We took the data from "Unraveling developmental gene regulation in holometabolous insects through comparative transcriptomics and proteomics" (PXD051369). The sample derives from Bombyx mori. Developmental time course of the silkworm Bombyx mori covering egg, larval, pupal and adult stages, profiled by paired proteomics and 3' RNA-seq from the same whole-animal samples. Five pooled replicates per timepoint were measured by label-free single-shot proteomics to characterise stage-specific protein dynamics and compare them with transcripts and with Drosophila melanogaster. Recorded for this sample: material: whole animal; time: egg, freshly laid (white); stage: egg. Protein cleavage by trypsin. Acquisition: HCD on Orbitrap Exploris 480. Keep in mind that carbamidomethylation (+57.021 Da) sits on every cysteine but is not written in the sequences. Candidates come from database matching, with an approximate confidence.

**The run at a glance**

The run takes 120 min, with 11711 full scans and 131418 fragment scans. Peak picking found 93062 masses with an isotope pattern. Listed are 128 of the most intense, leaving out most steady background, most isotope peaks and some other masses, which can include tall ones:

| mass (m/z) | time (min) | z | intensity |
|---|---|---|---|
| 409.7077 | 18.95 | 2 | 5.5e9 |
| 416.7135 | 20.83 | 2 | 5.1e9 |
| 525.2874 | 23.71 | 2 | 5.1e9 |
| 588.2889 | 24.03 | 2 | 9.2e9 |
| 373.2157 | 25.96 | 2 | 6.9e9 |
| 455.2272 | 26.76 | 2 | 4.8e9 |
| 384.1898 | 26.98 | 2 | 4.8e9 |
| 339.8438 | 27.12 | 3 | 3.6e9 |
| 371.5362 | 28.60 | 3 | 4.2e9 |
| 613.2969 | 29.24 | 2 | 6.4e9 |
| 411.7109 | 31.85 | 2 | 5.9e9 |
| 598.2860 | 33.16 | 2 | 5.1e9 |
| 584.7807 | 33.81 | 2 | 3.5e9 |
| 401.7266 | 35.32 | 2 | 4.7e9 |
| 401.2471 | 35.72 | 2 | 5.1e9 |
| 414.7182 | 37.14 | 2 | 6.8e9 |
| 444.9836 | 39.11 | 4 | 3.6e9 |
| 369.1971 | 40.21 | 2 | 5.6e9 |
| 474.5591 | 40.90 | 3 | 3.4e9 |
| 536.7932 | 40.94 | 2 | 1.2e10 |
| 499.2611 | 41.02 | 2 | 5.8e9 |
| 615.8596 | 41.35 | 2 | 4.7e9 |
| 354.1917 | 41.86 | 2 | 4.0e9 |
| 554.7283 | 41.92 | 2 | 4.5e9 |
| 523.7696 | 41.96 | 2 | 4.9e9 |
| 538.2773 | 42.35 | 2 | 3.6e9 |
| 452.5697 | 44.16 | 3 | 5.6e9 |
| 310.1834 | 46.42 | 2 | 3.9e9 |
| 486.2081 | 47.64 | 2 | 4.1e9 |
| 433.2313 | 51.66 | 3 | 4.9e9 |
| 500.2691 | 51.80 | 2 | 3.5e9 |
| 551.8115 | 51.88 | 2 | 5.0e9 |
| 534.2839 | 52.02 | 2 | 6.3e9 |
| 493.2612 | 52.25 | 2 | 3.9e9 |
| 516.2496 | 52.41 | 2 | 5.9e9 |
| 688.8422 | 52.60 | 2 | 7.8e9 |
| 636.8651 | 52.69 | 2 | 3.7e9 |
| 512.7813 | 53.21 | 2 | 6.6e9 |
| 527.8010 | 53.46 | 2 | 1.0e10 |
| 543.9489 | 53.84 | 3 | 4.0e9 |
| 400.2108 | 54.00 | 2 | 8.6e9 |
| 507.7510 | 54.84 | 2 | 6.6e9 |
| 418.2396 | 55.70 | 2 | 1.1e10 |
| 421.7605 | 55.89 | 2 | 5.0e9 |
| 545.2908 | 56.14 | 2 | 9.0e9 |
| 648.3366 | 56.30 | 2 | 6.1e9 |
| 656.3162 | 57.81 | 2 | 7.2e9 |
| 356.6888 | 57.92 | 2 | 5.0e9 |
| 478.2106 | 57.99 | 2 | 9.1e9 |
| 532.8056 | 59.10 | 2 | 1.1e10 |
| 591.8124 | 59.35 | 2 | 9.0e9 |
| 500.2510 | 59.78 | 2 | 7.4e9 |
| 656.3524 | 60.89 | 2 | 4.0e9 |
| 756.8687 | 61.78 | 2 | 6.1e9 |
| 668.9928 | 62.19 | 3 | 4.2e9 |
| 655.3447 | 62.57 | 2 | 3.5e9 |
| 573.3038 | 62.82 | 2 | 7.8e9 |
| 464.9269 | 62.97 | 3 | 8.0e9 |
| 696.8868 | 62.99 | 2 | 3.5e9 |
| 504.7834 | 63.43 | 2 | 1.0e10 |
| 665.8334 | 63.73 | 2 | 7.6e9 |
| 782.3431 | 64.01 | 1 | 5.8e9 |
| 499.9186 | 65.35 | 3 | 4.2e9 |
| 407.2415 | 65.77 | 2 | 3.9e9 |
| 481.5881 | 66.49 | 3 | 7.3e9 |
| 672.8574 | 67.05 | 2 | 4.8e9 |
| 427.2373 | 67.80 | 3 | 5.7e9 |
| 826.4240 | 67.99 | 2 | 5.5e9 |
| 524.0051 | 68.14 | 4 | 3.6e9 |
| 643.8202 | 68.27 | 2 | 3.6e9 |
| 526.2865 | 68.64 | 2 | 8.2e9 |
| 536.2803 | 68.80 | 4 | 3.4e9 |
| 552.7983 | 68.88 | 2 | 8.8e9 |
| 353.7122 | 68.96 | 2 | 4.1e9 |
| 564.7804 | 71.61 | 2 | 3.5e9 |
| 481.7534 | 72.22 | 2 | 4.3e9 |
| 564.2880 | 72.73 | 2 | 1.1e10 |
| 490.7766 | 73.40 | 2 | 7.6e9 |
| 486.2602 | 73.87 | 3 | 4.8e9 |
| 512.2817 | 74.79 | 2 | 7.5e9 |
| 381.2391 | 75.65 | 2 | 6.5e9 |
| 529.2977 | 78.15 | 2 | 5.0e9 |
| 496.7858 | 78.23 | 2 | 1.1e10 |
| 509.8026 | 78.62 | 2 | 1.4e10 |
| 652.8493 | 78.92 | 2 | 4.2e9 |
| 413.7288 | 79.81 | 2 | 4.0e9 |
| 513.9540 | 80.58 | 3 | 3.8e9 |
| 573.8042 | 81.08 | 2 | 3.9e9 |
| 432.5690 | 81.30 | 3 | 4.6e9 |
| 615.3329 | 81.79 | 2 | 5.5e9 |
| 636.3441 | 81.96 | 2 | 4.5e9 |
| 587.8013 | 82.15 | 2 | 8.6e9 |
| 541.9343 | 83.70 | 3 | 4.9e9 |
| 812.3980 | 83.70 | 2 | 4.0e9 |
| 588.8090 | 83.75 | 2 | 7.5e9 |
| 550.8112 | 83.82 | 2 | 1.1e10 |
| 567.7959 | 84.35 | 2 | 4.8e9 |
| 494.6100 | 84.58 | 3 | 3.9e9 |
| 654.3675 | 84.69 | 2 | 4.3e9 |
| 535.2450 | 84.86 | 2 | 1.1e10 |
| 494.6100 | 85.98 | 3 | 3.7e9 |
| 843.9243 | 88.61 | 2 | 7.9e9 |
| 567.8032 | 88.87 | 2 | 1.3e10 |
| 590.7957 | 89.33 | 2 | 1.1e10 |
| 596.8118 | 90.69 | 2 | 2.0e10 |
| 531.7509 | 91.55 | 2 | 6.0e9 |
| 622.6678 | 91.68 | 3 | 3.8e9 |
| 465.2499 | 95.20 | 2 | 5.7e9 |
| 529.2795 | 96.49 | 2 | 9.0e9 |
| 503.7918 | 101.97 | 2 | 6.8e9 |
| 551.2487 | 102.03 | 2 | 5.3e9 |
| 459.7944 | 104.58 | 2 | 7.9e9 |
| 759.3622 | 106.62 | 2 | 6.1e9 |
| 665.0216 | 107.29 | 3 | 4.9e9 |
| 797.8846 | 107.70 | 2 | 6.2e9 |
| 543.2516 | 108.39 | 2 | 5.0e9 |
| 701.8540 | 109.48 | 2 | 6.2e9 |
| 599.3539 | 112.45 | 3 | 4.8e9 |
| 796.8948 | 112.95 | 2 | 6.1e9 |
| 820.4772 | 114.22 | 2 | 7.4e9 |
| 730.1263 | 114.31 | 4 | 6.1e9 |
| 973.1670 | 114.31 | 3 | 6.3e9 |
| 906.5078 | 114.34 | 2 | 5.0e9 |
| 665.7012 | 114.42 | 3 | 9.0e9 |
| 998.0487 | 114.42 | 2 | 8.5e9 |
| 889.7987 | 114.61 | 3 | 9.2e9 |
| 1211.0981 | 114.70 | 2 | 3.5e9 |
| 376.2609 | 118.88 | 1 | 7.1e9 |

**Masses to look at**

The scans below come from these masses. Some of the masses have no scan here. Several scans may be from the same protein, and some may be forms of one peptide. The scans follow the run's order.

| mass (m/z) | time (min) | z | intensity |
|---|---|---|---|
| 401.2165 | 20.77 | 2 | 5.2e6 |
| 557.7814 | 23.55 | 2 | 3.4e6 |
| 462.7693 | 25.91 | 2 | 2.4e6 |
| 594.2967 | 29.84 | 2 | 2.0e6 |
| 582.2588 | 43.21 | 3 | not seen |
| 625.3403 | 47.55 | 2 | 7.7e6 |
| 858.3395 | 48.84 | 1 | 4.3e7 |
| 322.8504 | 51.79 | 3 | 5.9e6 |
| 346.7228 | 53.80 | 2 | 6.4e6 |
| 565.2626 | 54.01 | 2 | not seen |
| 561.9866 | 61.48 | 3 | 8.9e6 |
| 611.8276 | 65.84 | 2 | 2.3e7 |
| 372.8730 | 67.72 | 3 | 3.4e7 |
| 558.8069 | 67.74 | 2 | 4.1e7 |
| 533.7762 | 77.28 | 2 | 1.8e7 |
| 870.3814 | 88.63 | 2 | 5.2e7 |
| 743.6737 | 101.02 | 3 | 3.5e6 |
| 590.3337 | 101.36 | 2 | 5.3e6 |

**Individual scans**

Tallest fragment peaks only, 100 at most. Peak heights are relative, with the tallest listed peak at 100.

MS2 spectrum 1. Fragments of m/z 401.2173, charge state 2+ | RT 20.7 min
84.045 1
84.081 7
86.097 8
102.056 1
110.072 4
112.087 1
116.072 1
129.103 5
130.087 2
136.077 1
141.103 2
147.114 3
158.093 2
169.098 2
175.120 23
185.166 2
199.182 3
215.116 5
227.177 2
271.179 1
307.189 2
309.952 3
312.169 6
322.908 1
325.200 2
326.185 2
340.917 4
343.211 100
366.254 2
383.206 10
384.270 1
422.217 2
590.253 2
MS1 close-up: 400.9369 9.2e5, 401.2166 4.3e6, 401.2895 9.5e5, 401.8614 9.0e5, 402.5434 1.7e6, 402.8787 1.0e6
Candidates, best first:
  AGELAQGR | very low
Assignments: 175.120 -> y1; 86.097 -> immonium L/I; 215.116 -> y2-NH3; 158.093 -> y1-NH3; 112.087 -> immonium R-NH3; 84.045 -> immonium E-H2O; 102.056 -> immonium E

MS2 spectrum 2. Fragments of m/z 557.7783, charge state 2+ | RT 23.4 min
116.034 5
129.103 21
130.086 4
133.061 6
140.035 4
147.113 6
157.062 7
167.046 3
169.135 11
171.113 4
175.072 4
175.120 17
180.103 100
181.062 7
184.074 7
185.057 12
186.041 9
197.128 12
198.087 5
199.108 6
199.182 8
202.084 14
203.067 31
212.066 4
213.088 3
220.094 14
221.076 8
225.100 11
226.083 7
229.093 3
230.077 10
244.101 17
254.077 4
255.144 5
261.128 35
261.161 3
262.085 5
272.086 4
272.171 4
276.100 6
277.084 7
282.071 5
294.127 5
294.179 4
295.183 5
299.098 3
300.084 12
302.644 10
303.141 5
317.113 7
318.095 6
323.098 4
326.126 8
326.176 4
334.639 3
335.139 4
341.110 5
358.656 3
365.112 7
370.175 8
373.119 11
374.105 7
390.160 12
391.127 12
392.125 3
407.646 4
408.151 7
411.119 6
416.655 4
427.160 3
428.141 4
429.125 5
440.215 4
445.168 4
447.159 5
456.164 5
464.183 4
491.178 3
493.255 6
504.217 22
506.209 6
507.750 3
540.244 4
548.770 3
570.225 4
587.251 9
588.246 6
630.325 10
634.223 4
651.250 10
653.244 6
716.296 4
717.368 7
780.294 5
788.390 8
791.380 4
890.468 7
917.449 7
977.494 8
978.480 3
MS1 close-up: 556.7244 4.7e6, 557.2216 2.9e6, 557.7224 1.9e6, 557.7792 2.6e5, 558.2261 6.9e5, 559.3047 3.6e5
Candidates, best first:
  HSVQVTCAGR | high
Assignments: 175.120 -> y1; 225.100 -> b2; 977.494 -> y9; 890.468 -> y8; 791.380 -> y7; 548.770 -> p-H2O²⁺

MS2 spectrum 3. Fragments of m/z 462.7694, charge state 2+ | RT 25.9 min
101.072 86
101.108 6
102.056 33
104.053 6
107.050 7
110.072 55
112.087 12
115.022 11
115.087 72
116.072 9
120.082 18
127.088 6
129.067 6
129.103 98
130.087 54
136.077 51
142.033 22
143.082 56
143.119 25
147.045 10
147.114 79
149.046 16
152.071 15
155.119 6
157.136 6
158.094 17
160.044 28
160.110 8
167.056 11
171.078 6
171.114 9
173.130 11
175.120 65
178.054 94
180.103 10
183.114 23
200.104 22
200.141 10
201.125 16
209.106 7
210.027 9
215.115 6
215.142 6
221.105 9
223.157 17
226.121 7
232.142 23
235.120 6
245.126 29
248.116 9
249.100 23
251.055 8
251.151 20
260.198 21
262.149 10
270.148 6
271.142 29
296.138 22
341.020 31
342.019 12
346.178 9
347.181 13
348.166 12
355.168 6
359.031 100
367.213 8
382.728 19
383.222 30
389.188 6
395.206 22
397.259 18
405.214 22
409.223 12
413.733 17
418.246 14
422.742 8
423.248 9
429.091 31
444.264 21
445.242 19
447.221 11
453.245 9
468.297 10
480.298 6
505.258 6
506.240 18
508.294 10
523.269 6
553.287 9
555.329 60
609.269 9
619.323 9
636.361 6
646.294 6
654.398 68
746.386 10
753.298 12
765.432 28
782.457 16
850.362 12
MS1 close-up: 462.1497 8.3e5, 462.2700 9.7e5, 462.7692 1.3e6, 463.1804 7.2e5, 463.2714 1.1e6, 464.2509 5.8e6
Candidates, best first:
  AAQVSAHIK | very high
Assignments: 129.103 -> y1-H2O; 101.072 -> immonium Q; 147.114 -> y1; 115.087 -> a2; 654.398 -> y6; 555.329 -> y5; 143.082 -> b2; 110.072 -> immonium H; 130.087 -> y1-NH3; 383.222 -> y7-NH3²⁺; 271.142 -> b3; 765.432 -> y7-NH3; 395.206 -> int(VSAH); 296.138 -> int(SAH); 260.198 -> y2; 382.728 -> y7-H2O²⁺; 397.259 -> y3; 782.457 -> y7; 418.246 -> y8-H2O²⁺; 409.223 -> int(SAHI); 468.297 -> y4; 101.108 -> immonium K

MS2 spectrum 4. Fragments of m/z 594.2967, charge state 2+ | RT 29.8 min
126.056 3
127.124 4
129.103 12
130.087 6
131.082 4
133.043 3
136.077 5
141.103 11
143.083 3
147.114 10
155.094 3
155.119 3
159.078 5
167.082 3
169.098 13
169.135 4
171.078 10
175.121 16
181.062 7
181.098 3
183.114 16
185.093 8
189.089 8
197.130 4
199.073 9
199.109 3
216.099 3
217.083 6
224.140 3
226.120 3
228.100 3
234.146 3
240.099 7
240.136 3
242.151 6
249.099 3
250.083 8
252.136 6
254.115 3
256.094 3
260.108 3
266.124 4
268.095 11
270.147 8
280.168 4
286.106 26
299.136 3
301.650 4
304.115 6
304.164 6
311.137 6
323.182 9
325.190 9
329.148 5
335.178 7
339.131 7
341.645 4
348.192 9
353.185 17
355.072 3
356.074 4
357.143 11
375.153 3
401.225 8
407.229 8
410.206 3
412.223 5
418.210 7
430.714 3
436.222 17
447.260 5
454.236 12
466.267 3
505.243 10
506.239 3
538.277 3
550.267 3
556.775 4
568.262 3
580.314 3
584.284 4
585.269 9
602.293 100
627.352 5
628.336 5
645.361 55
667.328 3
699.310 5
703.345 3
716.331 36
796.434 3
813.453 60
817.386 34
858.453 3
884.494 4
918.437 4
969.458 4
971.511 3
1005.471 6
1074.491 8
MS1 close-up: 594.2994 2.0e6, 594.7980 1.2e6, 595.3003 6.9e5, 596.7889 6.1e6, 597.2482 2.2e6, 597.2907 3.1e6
Candidates, best first:
  ESSAPAPTVNSK | high
Assignments: 813.453 -> y8; 645.361 -> y6; 286.106 -> b3-H2O; 129.103 -> y1-H2O; 357.143 -> b4-H2O; 147.114 -> y1; 199.073 -> b2-H2O; 323.182 -> y6²⁺; 348.192 -> y3; 407.229 -> y8²⁺; 189.089 -> a2; 270.147 -> int(APT); 130.087 -> y1-NH3; 304.115 -> b3; 217.083 -> b2; 252.136 -> int(APT-H2O); 628.336 -> y6-NH3; 447.260 -> y4; 627.352 -> y6-H2O; 412.223 -> int(PTVN); 884.494 -> y9; 580.314 -> int(PAPTVN); 375.153 -> b4; 240.136 -> int(APA); 466.267 -> int(PAPTV); 234.146 -> y2

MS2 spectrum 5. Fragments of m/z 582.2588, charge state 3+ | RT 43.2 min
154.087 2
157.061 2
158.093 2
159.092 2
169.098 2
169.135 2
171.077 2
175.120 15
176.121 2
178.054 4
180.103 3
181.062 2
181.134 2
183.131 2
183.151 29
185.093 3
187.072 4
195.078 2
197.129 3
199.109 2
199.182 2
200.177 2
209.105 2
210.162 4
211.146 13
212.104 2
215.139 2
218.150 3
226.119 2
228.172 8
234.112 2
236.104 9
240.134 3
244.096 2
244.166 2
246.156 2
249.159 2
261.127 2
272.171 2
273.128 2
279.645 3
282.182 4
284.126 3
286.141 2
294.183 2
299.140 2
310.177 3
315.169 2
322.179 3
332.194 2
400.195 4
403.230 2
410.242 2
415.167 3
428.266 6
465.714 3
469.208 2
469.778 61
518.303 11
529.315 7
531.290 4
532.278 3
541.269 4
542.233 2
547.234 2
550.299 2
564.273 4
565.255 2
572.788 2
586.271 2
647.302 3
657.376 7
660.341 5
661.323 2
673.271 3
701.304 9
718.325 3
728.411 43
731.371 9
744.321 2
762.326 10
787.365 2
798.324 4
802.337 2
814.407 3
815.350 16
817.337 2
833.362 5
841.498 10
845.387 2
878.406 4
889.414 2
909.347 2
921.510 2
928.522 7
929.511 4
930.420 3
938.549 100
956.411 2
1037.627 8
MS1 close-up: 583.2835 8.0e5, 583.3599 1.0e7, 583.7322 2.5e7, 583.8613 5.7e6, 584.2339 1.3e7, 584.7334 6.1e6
Candidates, best first:
  RQDWDNPADDEANAK | high
Assignments: 815.350 -> b6; 762.326 -> y7; 701.304 -> b5; 833.362 -> y8; 400.195 -> b3; 798.324 -> b6-NH3; 532.278 -> y5; 930.420 -> y9; 465.714 -> y9²⁺; 218.150 -> y2; 647.302 -> y6; 159.092 -> immonium W; 586.271 -> b4; 403.230 -> y4; 744.321 -> y7-H2O; 332.194 -> y3; 315.169 -> y3-NH3

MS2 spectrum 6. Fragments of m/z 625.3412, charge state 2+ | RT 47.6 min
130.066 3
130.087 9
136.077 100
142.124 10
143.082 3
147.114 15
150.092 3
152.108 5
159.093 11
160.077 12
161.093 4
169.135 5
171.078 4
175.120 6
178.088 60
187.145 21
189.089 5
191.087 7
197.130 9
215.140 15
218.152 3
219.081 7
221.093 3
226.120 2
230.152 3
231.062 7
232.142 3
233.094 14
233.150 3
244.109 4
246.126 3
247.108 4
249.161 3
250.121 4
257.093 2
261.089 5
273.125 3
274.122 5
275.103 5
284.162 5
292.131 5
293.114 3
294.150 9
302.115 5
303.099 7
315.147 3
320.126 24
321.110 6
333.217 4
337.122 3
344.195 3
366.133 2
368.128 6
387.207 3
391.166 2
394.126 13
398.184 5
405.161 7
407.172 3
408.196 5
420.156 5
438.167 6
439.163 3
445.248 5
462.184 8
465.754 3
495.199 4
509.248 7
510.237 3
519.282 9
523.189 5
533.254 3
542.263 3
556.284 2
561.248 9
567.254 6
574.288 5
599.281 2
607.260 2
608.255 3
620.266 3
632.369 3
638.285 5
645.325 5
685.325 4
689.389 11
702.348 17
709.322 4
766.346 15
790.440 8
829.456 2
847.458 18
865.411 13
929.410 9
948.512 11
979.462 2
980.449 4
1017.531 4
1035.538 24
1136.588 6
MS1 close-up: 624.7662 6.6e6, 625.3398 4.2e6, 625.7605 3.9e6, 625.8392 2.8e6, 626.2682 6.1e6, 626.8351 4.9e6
Candidates, best first:
  LTSTGTGLGESVK | very high
Assignments: 1035.538 -> y11; 187.145 -> a2; 847.458 -> y9; 215.140 -> b2; 147.114 -> y1; 689.389 -> y7; 948.512 -> y10; 197.130 -> b2-H2O; 130.087 -> y1-NH3; 519.282 -> y5; 790.440 -> y8; 1136.588 -> y12; 284.162 -> b3-H2O; 333.217 -> y3; 1017.531 -> y11-H2O; 387.207 -> y8-NH3²⁺; 632.369 -> y6; 465.754 -> y10-H2O²⁺; 829.456 -> y9-H2O

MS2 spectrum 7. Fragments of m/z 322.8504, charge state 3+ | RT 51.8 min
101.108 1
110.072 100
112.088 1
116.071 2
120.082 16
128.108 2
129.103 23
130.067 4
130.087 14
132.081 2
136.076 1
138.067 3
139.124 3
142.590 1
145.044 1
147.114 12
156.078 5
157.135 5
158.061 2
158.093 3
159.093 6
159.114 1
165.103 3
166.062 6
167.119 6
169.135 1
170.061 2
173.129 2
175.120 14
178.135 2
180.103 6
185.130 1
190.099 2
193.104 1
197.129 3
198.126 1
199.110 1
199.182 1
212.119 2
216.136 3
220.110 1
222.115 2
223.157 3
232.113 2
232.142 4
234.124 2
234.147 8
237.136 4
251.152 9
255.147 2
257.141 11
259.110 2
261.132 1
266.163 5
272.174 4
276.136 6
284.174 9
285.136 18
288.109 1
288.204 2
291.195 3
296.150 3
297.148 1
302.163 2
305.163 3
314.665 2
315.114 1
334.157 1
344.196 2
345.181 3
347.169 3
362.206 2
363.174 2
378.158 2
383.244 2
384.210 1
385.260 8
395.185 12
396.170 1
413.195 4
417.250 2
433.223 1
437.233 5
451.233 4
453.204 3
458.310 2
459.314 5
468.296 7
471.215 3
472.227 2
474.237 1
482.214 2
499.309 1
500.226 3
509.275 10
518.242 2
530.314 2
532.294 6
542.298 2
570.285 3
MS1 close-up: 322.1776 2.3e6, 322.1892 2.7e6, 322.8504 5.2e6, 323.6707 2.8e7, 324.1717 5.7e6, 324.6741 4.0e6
Candidates, best first:
  LHWFVHK | very high
Assignments: 110.072 -> immonium H; 129.103 -> y1-H2O; 120.082 -> immonium F; 130.087 -> y1-NH3; 147.114 -> y1; 251.152 -> b2; 284.174 -> y2; 159.093 -> immonium W; 266.163 -> y2-H2O; 437.233 -> b3; 471.215 -> int(HWF); 223.157 -> a2; 570.285 -> int(HWFV); 530.314 -> y4; 383.244 -> y3; 101.108 -> immonium K; 142.590 -> y2²⁺; 433.223 -> int(WFV)

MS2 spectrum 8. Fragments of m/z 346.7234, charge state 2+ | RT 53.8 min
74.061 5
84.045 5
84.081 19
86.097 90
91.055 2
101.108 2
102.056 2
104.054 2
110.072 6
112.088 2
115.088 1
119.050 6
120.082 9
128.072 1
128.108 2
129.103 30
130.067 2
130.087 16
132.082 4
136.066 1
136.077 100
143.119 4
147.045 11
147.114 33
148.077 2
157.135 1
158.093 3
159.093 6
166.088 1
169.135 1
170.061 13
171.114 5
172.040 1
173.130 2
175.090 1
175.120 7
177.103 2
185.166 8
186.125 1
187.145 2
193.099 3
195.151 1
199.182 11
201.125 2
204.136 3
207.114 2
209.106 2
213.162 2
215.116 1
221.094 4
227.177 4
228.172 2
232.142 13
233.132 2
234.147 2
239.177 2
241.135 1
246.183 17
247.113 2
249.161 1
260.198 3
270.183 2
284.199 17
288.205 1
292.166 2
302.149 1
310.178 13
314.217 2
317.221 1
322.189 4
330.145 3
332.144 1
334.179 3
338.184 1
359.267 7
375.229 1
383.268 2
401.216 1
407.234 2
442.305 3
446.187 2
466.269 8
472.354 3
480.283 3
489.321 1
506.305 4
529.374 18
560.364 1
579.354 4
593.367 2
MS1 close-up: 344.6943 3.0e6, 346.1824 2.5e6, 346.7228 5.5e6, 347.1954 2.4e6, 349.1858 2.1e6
Candidates, best first: unknown

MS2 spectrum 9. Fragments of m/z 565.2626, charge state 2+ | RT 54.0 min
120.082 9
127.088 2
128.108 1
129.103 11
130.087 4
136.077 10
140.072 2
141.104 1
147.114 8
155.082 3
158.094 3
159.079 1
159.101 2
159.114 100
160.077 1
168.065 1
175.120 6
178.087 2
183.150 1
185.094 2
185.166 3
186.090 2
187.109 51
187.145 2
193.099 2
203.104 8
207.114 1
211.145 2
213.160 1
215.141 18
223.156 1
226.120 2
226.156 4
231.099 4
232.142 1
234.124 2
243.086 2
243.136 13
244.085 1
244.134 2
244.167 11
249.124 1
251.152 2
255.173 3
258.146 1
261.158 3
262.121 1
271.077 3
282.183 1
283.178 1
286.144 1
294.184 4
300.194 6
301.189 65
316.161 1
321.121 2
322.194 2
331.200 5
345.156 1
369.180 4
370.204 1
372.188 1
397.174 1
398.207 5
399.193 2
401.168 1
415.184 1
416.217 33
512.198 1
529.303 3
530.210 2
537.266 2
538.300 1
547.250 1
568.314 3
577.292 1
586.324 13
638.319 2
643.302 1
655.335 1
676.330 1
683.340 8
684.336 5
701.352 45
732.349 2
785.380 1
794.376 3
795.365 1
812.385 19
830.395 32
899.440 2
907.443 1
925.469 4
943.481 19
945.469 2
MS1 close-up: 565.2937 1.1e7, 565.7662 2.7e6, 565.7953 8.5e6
Candidates, best first:
  TENFTFENK | high
Assignments: 129.103 -> y1-H2O; 120.082 -> immonium F; 147.114 -> y1; 203.104 -> a2; 130.087 -> y1-NH3; 231.099 -> b2; 261.158 -> y2; 899.440 -> y7; 537.266 -> y4; 638.319 -> y5; 244.134 -> y2-NH3; 372.188 -> y3-H2O; 785.380 -> y6

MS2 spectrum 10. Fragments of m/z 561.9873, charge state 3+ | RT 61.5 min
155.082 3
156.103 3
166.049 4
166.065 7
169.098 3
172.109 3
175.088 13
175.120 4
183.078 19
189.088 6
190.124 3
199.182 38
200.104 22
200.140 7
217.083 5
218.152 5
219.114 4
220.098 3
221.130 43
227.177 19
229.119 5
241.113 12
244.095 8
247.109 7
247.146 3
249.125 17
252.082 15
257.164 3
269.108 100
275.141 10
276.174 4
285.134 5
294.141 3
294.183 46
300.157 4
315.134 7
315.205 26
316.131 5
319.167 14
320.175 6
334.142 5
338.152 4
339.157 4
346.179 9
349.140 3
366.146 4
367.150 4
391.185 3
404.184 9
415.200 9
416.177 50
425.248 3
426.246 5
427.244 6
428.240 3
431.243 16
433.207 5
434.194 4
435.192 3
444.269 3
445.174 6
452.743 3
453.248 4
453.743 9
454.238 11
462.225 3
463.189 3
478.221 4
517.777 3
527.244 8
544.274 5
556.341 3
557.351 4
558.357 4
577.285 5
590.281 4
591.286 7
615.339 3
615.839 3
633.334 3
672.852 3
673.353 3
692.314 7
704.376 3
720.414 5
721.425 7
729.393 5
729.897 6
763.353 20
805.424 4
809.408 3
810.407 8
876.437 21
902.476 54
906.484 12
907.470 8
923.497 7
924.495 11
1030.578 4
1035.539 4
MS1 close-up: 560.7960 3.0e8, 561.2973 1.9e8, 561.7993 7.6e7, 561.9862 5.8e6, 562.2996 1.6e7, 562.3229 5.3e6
Candidates, best first:
  LLLDAGAKPTATNSVGR | high
Assignments: 902.476 -> y9; 199.182 -> a2; 227.177 -> b2; 729.897 -> y15²⁺+i; 729.393 -> y15²⁺; 175.120 -> y1; 1030.578 -> y10; 805.424 -> y8; 673.353 -> y14²⁺+i; 633.334 -> y6; 704.376 -> y7; 672.852 -> y14²⁺; 615.839 -> y13²⁺+i; 615.339 -> y13²⁺

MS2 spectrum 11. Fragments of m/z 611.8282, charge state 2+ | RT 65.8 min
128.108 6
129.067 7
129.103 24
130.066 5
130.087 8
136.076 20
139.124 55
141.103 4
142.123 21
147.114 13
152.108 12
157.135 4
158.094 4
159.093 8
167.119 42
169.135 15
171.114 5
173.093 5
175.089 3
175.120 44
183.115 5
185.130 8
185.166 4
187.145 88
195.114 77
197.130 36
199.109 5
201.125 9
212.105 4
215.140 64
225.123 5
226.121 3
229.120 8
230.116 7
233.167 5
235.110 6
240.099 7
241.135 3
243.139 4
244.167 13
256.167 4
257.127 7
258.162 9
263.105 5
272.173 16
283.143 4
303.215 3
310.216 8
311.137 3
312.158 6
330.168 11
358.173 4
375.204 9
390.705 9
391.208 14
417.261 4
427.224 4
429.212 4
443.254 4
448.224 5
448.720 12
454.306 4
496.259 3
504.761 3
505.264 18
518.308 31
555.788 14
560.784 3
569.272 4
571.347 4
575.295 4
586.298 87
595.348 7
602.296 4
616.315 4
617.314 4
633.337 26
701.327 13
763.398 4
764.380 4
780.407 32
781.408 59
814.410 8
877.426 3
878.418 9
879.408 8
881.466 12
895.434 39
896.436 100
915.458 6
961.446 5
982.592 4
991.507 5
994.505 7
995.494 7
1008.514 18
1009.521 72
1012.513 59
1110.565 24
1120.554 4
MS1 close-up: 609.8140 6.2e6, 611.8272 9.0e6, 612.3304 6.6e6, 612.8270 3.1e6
Candidates, best first:
  LTLDFDTNKR | very high
Assignments: 187.145 -> a2; 215.140 -> b2; 175.120 -> y1; 895.434 -> y7; 197.130 -> b2-H2O; 780.407 -> y6; 518.308 -> y4; 633.337 -> y5; 1008.514 -> y8; 330.168 -> int(TLD); 390.705 -> y6²⁺; 310.216 -> b3-H2O; 312.158 -> int(TLD-H2O); 448.224 -> y7²⁺; 443.254 -> b4; 417.261 -> y3; 616.315 -> y5-NH3; 158.094 -> y1-NH3; 303.215 -> y2; 877.426 -> y7-H2O; 504.761 -> y8²⁺

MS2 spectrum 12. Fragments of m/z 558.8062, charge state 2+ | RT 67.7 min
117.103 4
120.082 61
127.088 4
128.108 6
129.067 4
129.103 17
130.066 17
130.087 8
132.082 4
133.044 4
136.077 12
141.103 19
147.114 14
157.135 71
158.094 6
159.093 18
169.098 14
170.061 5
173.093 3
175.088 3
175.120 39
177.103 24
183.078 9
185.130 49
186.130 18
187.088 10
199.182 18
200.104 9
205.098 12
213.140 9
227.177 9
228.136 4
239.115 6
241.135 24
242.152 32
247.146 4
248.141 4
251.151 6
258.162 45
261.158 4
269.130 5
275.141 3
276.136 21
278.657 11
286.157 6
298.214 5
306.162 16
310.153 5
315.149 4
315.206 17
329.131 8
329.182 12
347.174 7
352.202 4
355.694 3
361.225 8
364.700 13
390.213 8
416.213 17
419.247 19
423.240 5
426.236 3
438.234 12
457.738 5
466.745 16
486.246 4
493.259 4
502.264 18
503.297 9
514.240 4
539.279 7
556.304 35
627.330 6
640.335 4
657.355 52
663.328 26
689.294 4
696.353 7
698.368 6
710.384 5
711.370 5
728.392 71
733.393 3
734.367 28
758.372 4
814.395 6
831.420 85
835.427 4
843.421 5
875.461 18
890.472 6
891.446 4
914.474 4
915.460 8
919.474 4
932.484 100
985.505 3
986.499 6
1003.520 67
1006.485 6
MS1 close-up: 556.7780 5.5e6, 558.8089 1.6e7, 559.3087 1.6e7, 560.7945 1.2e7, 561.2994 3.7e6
Candidates, best first:
  IAGFATHLMR | very high
Assignments: 932.484 -> y8; 728.392 -> y6; 157.135 -> a2; 1003.520 -> y9; 120.082 -> immonium F; 657.355 -> y5; 185.130 -> b2; 175.120 -> y1; 556.304 -> y4; 242.152 -> b3; 177.103 -> int(GF-CO); 276.136 -> int(AGF); 419.247 -> y3; 502.264 -> y9²⁺; 875.461 -> y7; 466.745 -> y8²⁺; 306.162 -> y2; 364.700 -> y6²⁺; 329.182 -> y5²⁺; 205.098 -> int(GF); 438.234 -> y7²⁺; 915.460 -> y8-NH3; 347.174 -> int(AGFA); 539.279 -> y4-NH3; 986.499 -> y9-NH3; 239.115 -> int(TH); 251.151 -> int(HL); 158.094 -> y1-NH3; 698.368 -> b7; 711.370 -> y6-NH3; 310.153 -> int(ATH); 710.384 -> y6-H2O; 457.738 -> y8-H2O²⁺; 423.240 -> int(ATHL); 493.259 -> y9-H2O²⁺; 129.067 -> int(AG); 914.474 -> y8-H2O; 352.202 -> int(THL); 985.505 -> y9-H2O; 173.093 -> int(AT); 355.694 -> y6-H2O²⁺

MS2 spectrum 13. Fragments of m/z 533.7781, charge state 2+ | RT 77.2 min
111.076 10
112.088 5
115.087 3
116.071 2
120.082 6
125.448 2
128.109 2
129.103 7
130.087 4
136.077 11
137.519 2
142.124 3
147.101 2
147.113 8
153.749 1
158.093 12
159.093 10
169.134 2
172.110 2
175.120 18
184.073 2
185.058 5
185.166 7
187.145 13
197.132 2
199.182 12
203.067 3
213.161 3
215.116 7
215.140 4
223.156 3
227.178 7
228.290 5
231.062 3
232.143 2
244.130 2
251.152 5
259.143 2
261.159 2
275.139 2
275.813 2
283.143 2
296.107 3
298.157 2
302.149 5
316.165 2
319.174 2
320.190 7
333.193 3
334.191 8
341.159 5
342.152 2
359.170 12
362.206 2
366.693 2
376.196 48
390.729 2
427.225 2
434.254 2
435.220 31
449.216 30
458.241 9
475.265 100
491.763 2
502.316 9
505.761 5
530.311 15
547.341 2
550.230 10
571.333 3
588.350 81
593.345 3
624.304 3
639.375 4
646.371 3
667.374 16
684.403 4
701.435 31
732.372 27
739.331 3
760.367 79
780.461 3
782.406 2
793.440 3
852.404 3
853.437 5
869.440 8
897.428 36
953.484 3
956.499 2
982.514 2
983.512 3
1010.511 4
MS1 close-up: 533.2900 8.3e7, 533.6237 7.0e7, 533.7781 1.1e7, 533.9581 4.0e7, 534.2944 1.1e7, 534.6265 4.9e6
Against scan 11, this peptide measures about 156.10 Da lighter. The peaks in common include that scan's b2. Shifted by that mass: scan 11's y2 to 147.113 (y1 here), y3 to 261.159 (y2 here), y4 to 362.206 (y3 here), y6 to 624.304 (y5 here), y7 to 739.331 (y6 here).
Candidates, best first:
  LTLDFDTNK | high
Assignments: 187.145 -> a2; 147.113 -> y1; 129.103 -> y1-H2O; 120.082 -> immonium F; 215.140 -> b2; 130.087 -> y1-NH3; 624.304 -> y5; 739.331 -> y6; 261.159 -> y2; 197.132 -> b2-H2O; 362.206 -> y3; 244.130 -> y2-NH3
Another precursor seems to contribute: DDYRPLHLIVGSGR/3 at m/z 533.29, with 175.120 -> y1; 231.062 -> b2; 232.143 -> y2; 319.174 -> y3; 376.196 -> y4; 475.265 -> y5; 550.230 -> b4; 588.350 -> y6; 701.435 -> y7; 760.367 -> b6; 897.428 -> b7; 1010.511 -> b8

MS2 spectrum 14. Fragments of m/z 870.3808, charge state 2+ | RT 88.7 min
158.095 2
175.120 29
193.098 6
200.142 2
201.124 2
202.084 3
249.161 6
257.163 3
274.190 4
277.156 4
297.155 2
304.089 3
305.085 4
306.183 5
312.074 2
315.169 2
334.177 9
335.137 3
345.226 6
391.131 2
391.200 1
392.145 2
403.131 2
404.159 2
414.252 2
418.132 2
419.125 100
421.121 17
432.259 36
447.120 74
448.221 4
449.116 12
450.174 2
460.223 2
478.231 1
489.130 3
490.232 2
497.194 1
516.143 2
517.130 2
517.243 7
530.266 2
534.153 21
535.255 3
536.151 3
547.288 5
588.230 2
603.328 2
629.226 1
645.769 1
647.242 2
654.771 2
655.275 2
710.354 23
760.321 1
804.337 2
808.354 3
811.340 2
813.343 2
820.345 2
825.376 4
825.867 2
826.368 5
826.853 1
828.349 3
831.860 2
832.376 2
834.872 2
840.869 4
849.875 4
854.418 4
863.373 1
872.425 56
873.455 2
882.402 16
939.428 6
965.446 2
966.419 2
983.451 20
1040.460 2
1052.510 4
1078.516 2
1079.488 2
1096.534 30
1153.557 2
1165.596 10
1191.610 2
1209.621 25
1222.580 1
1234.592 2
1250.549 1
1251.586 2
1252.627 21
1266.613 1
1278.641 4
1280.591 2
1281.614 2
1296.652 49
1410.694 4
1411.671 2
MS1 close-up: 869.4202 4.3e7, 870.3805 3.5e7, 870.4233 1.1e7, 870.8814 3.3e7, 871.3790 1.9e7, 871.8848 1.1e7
Candidates, best first: unassigned

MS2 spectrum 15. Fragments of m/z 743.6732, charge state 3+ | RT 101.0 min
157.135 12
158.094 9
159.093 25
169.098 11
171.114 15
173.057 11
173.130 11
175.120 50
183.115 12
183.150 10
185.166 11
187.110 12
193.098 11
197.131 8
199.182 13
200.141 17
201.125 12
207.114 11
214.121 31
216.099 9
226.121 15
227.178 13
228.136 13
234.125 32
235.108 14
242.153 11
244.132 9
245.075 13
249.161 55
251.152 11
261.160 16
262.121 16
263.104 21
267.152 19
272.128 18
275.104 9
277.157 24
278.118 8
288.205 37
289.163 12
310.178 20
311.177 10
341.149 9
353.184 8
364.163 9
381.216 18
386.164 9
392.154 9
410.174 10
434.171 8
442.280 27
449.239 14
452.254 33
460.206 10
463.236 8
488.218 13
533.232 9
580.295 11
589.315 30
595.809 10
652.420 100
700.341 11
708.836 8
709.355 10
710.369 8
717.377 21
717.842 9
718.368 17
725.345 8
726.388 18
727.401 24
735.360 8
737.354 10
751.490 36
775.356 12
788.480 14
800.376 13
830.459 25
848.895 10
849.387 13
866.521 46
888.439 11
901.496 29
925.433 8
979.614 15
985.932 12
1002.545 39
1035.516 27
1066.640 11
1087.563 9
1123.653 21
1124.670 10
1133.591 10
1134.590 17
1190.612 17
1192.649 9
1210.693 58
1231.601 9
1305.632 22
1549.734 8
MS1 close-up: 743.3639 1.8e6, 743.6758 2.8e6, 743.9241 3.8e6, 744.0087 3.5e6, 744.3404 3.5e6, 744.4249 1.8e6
Candidates, best first:
  GDVNFFDEN[Deamidated]GMTALQHAAYK | very high
Assignments: 1002.545 -> y9; 452.254 -> y4; 589.315 -> y5; 901.496 -> y8; 830.459 -> y7; 1305.632 -> y12; 717.377 -> y6; 310.178 -> y2; 381.216 -> y3; 272.128 -> b3; 1190.612 -> y11; 775.356 -> y14²⁺; 173.057 -> b2; 700.341 -> y6-NH3; 410.174 -> int(FFD); 595.809 -> y11²⁺; 848.895 -> y15²⁺; 1133.591 -> y10; 244.132 -> a3; 717.842 -> y13²⁺; 708.836 -> y13-H2O²⁺

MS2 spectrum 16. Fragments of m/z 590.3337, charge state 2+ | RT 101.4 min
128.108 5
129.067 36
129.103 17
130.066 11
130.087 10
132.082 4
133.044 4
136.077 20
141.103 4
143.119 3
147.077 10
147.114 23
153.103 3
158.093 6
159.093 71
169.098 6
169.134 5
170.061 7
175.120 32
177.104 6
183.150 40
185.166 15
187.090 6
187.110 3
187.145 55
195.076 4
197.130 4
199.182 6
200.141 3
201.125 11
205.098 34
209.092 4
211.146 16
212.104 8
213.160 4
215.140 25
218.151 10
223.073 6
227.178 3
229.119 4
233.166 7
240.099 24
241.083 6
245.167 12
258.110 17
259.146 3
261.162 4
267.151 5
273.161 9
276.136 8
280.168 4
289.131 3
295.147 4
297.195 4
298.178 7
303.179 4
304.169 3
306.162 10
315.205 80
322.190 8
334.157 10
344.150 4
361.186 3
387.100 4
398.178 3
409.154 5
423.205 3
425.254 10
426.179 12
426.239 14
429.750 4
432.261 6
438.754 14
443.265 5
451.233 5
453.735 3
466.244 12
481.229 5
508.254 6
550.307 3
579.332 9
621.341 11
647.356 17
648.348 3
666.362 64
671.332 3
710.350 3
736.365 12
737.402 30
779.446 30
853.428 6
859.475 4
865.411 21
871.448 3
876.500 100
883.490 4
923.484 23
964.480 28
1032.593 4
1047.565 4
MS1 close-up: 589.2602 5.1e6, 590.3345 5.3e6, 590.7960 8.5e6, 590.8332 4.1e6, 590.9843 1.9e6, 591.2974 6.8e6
Candidates, best first:
  FGVPLSLYGAR | very high
Assignments: 876.500 -> y8; 666.362 -> y6; 205.098 -> b2; 175.120 -> y1; 779.446 -> y7; 136.077 -> immonium Y; 438.754 -> y8²⁺; 466.244 -> y4; 579.332 -> y5; 298.178 -> int(PLS); 177.104 -> a2; 187.090 -> b2-H2O; 158.093 -> y1-NH3; 303.179 -> y3; 429.750 -> y8-H2O²⁺; 1032.593 -> y10; 859.475 -> b8-H2O; 280.168 -> int(PLS-H2O); 648.348 -> y6-H2O; 304.169 -> b3
Another precursor seems to contribute: TLVEDLFADR/2 at m/z 589.81, with 215.140 -> b2; 361.186 -> y3; 508.254 -> y4; 621.341 -> y5; 736.365 -> y6; 865.411 -> y7; 964.480 -> y8

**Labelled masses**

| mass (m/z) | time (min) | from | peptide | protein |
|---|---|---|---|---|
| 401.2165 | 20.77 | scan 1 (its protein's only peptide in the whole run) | AGELAQGR (only a guess) | MARVEL domain-containing protein (A0A8R1WPA0), if the peptide is right (rests on one peptide) |
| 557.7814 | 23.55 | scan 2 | HSVQVTCAGR | Calponin-homology (CH) domain-containing protein (A0A8R2QZP8) |
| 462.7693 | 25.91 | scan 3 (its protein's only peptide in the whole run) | AAQVSAHIK | Uncharacterized protein (A0A8R2AHL1) (rests on one peptide) |
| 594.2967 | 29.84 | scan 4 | ESSAPAPTVNSK | MYND-type domain-containing protein (A0A8R1WK10) |
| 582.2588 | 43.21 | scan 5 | RQDWDNPADDEANAK | Putative inorganic phosphate cotransporter (A0A8R2C5L9) |
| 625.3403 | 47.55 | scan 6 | LTSTGTGLGESVK | 3-hydroxypropionyl-coenzyme A dehydratase (A0A8R2AF55) |
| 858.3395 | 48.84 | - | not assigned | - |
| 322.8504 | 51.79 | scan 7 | LHWFVHK | MYND-type domain-containing protein (A0A8R1WK10) |
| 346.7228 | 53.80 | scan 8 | not assigned | - |
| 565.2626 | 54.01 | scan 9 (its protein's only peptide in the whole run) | TENFTFENK | Nuclear pore complex protein Nup153 (A0A8R2GBJ6) (rests on one peptide) |
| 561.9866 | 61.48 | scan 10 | LLLDAGAKPTATNSVGR | MYND-type domain-containing protein (A0A8R1WK10) |
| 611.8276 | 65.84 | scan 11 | LTLDFDTNKR | RpS17 |
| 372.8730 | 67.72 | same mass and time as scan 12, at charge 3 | IAGFATHLMR | RpS17 |
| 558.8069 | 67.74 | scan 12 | IAGFATHLMR | RpS17 |
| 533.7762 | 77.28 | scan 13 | LTLDFDTNK | RpS17 |
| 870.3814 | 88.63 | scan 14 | not assigned | - |
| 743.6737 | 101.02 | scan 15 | GDVNFFDEN[Deamidated]GMTALQHAAYK | MYND-type domain-containing protein (A0A8R1WK10) |
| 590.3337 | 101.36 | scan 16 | FGVPLSLYGAR | 3-hydroxypropionyl-coenzyme A dehydratase (A0A8R2AF55) |

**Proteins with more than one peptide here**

- Scans 4, 7, 10 and 15: 4 peptides of MYND-type domain-containing protein (101744038, A0A8R1WK10). These scans cover residues 36-55, 97-113, 353-359 and 365-376 of its 394 residues.
- Scans 6 and 16: 2 peptides of 3-hydroxypropionyl-coenzyme A dehydratase (101740084, A0A8R2AF55). These scans cover residues 173-183 and 218-230 of its 330 residues.
- Scans 11, 12 and 13: 3 peptides of Small ribosomal subunit protein eS17 (RpS17, Q5UAM5). These scans cover residues 24-33 and 50-59 of its 133 residues.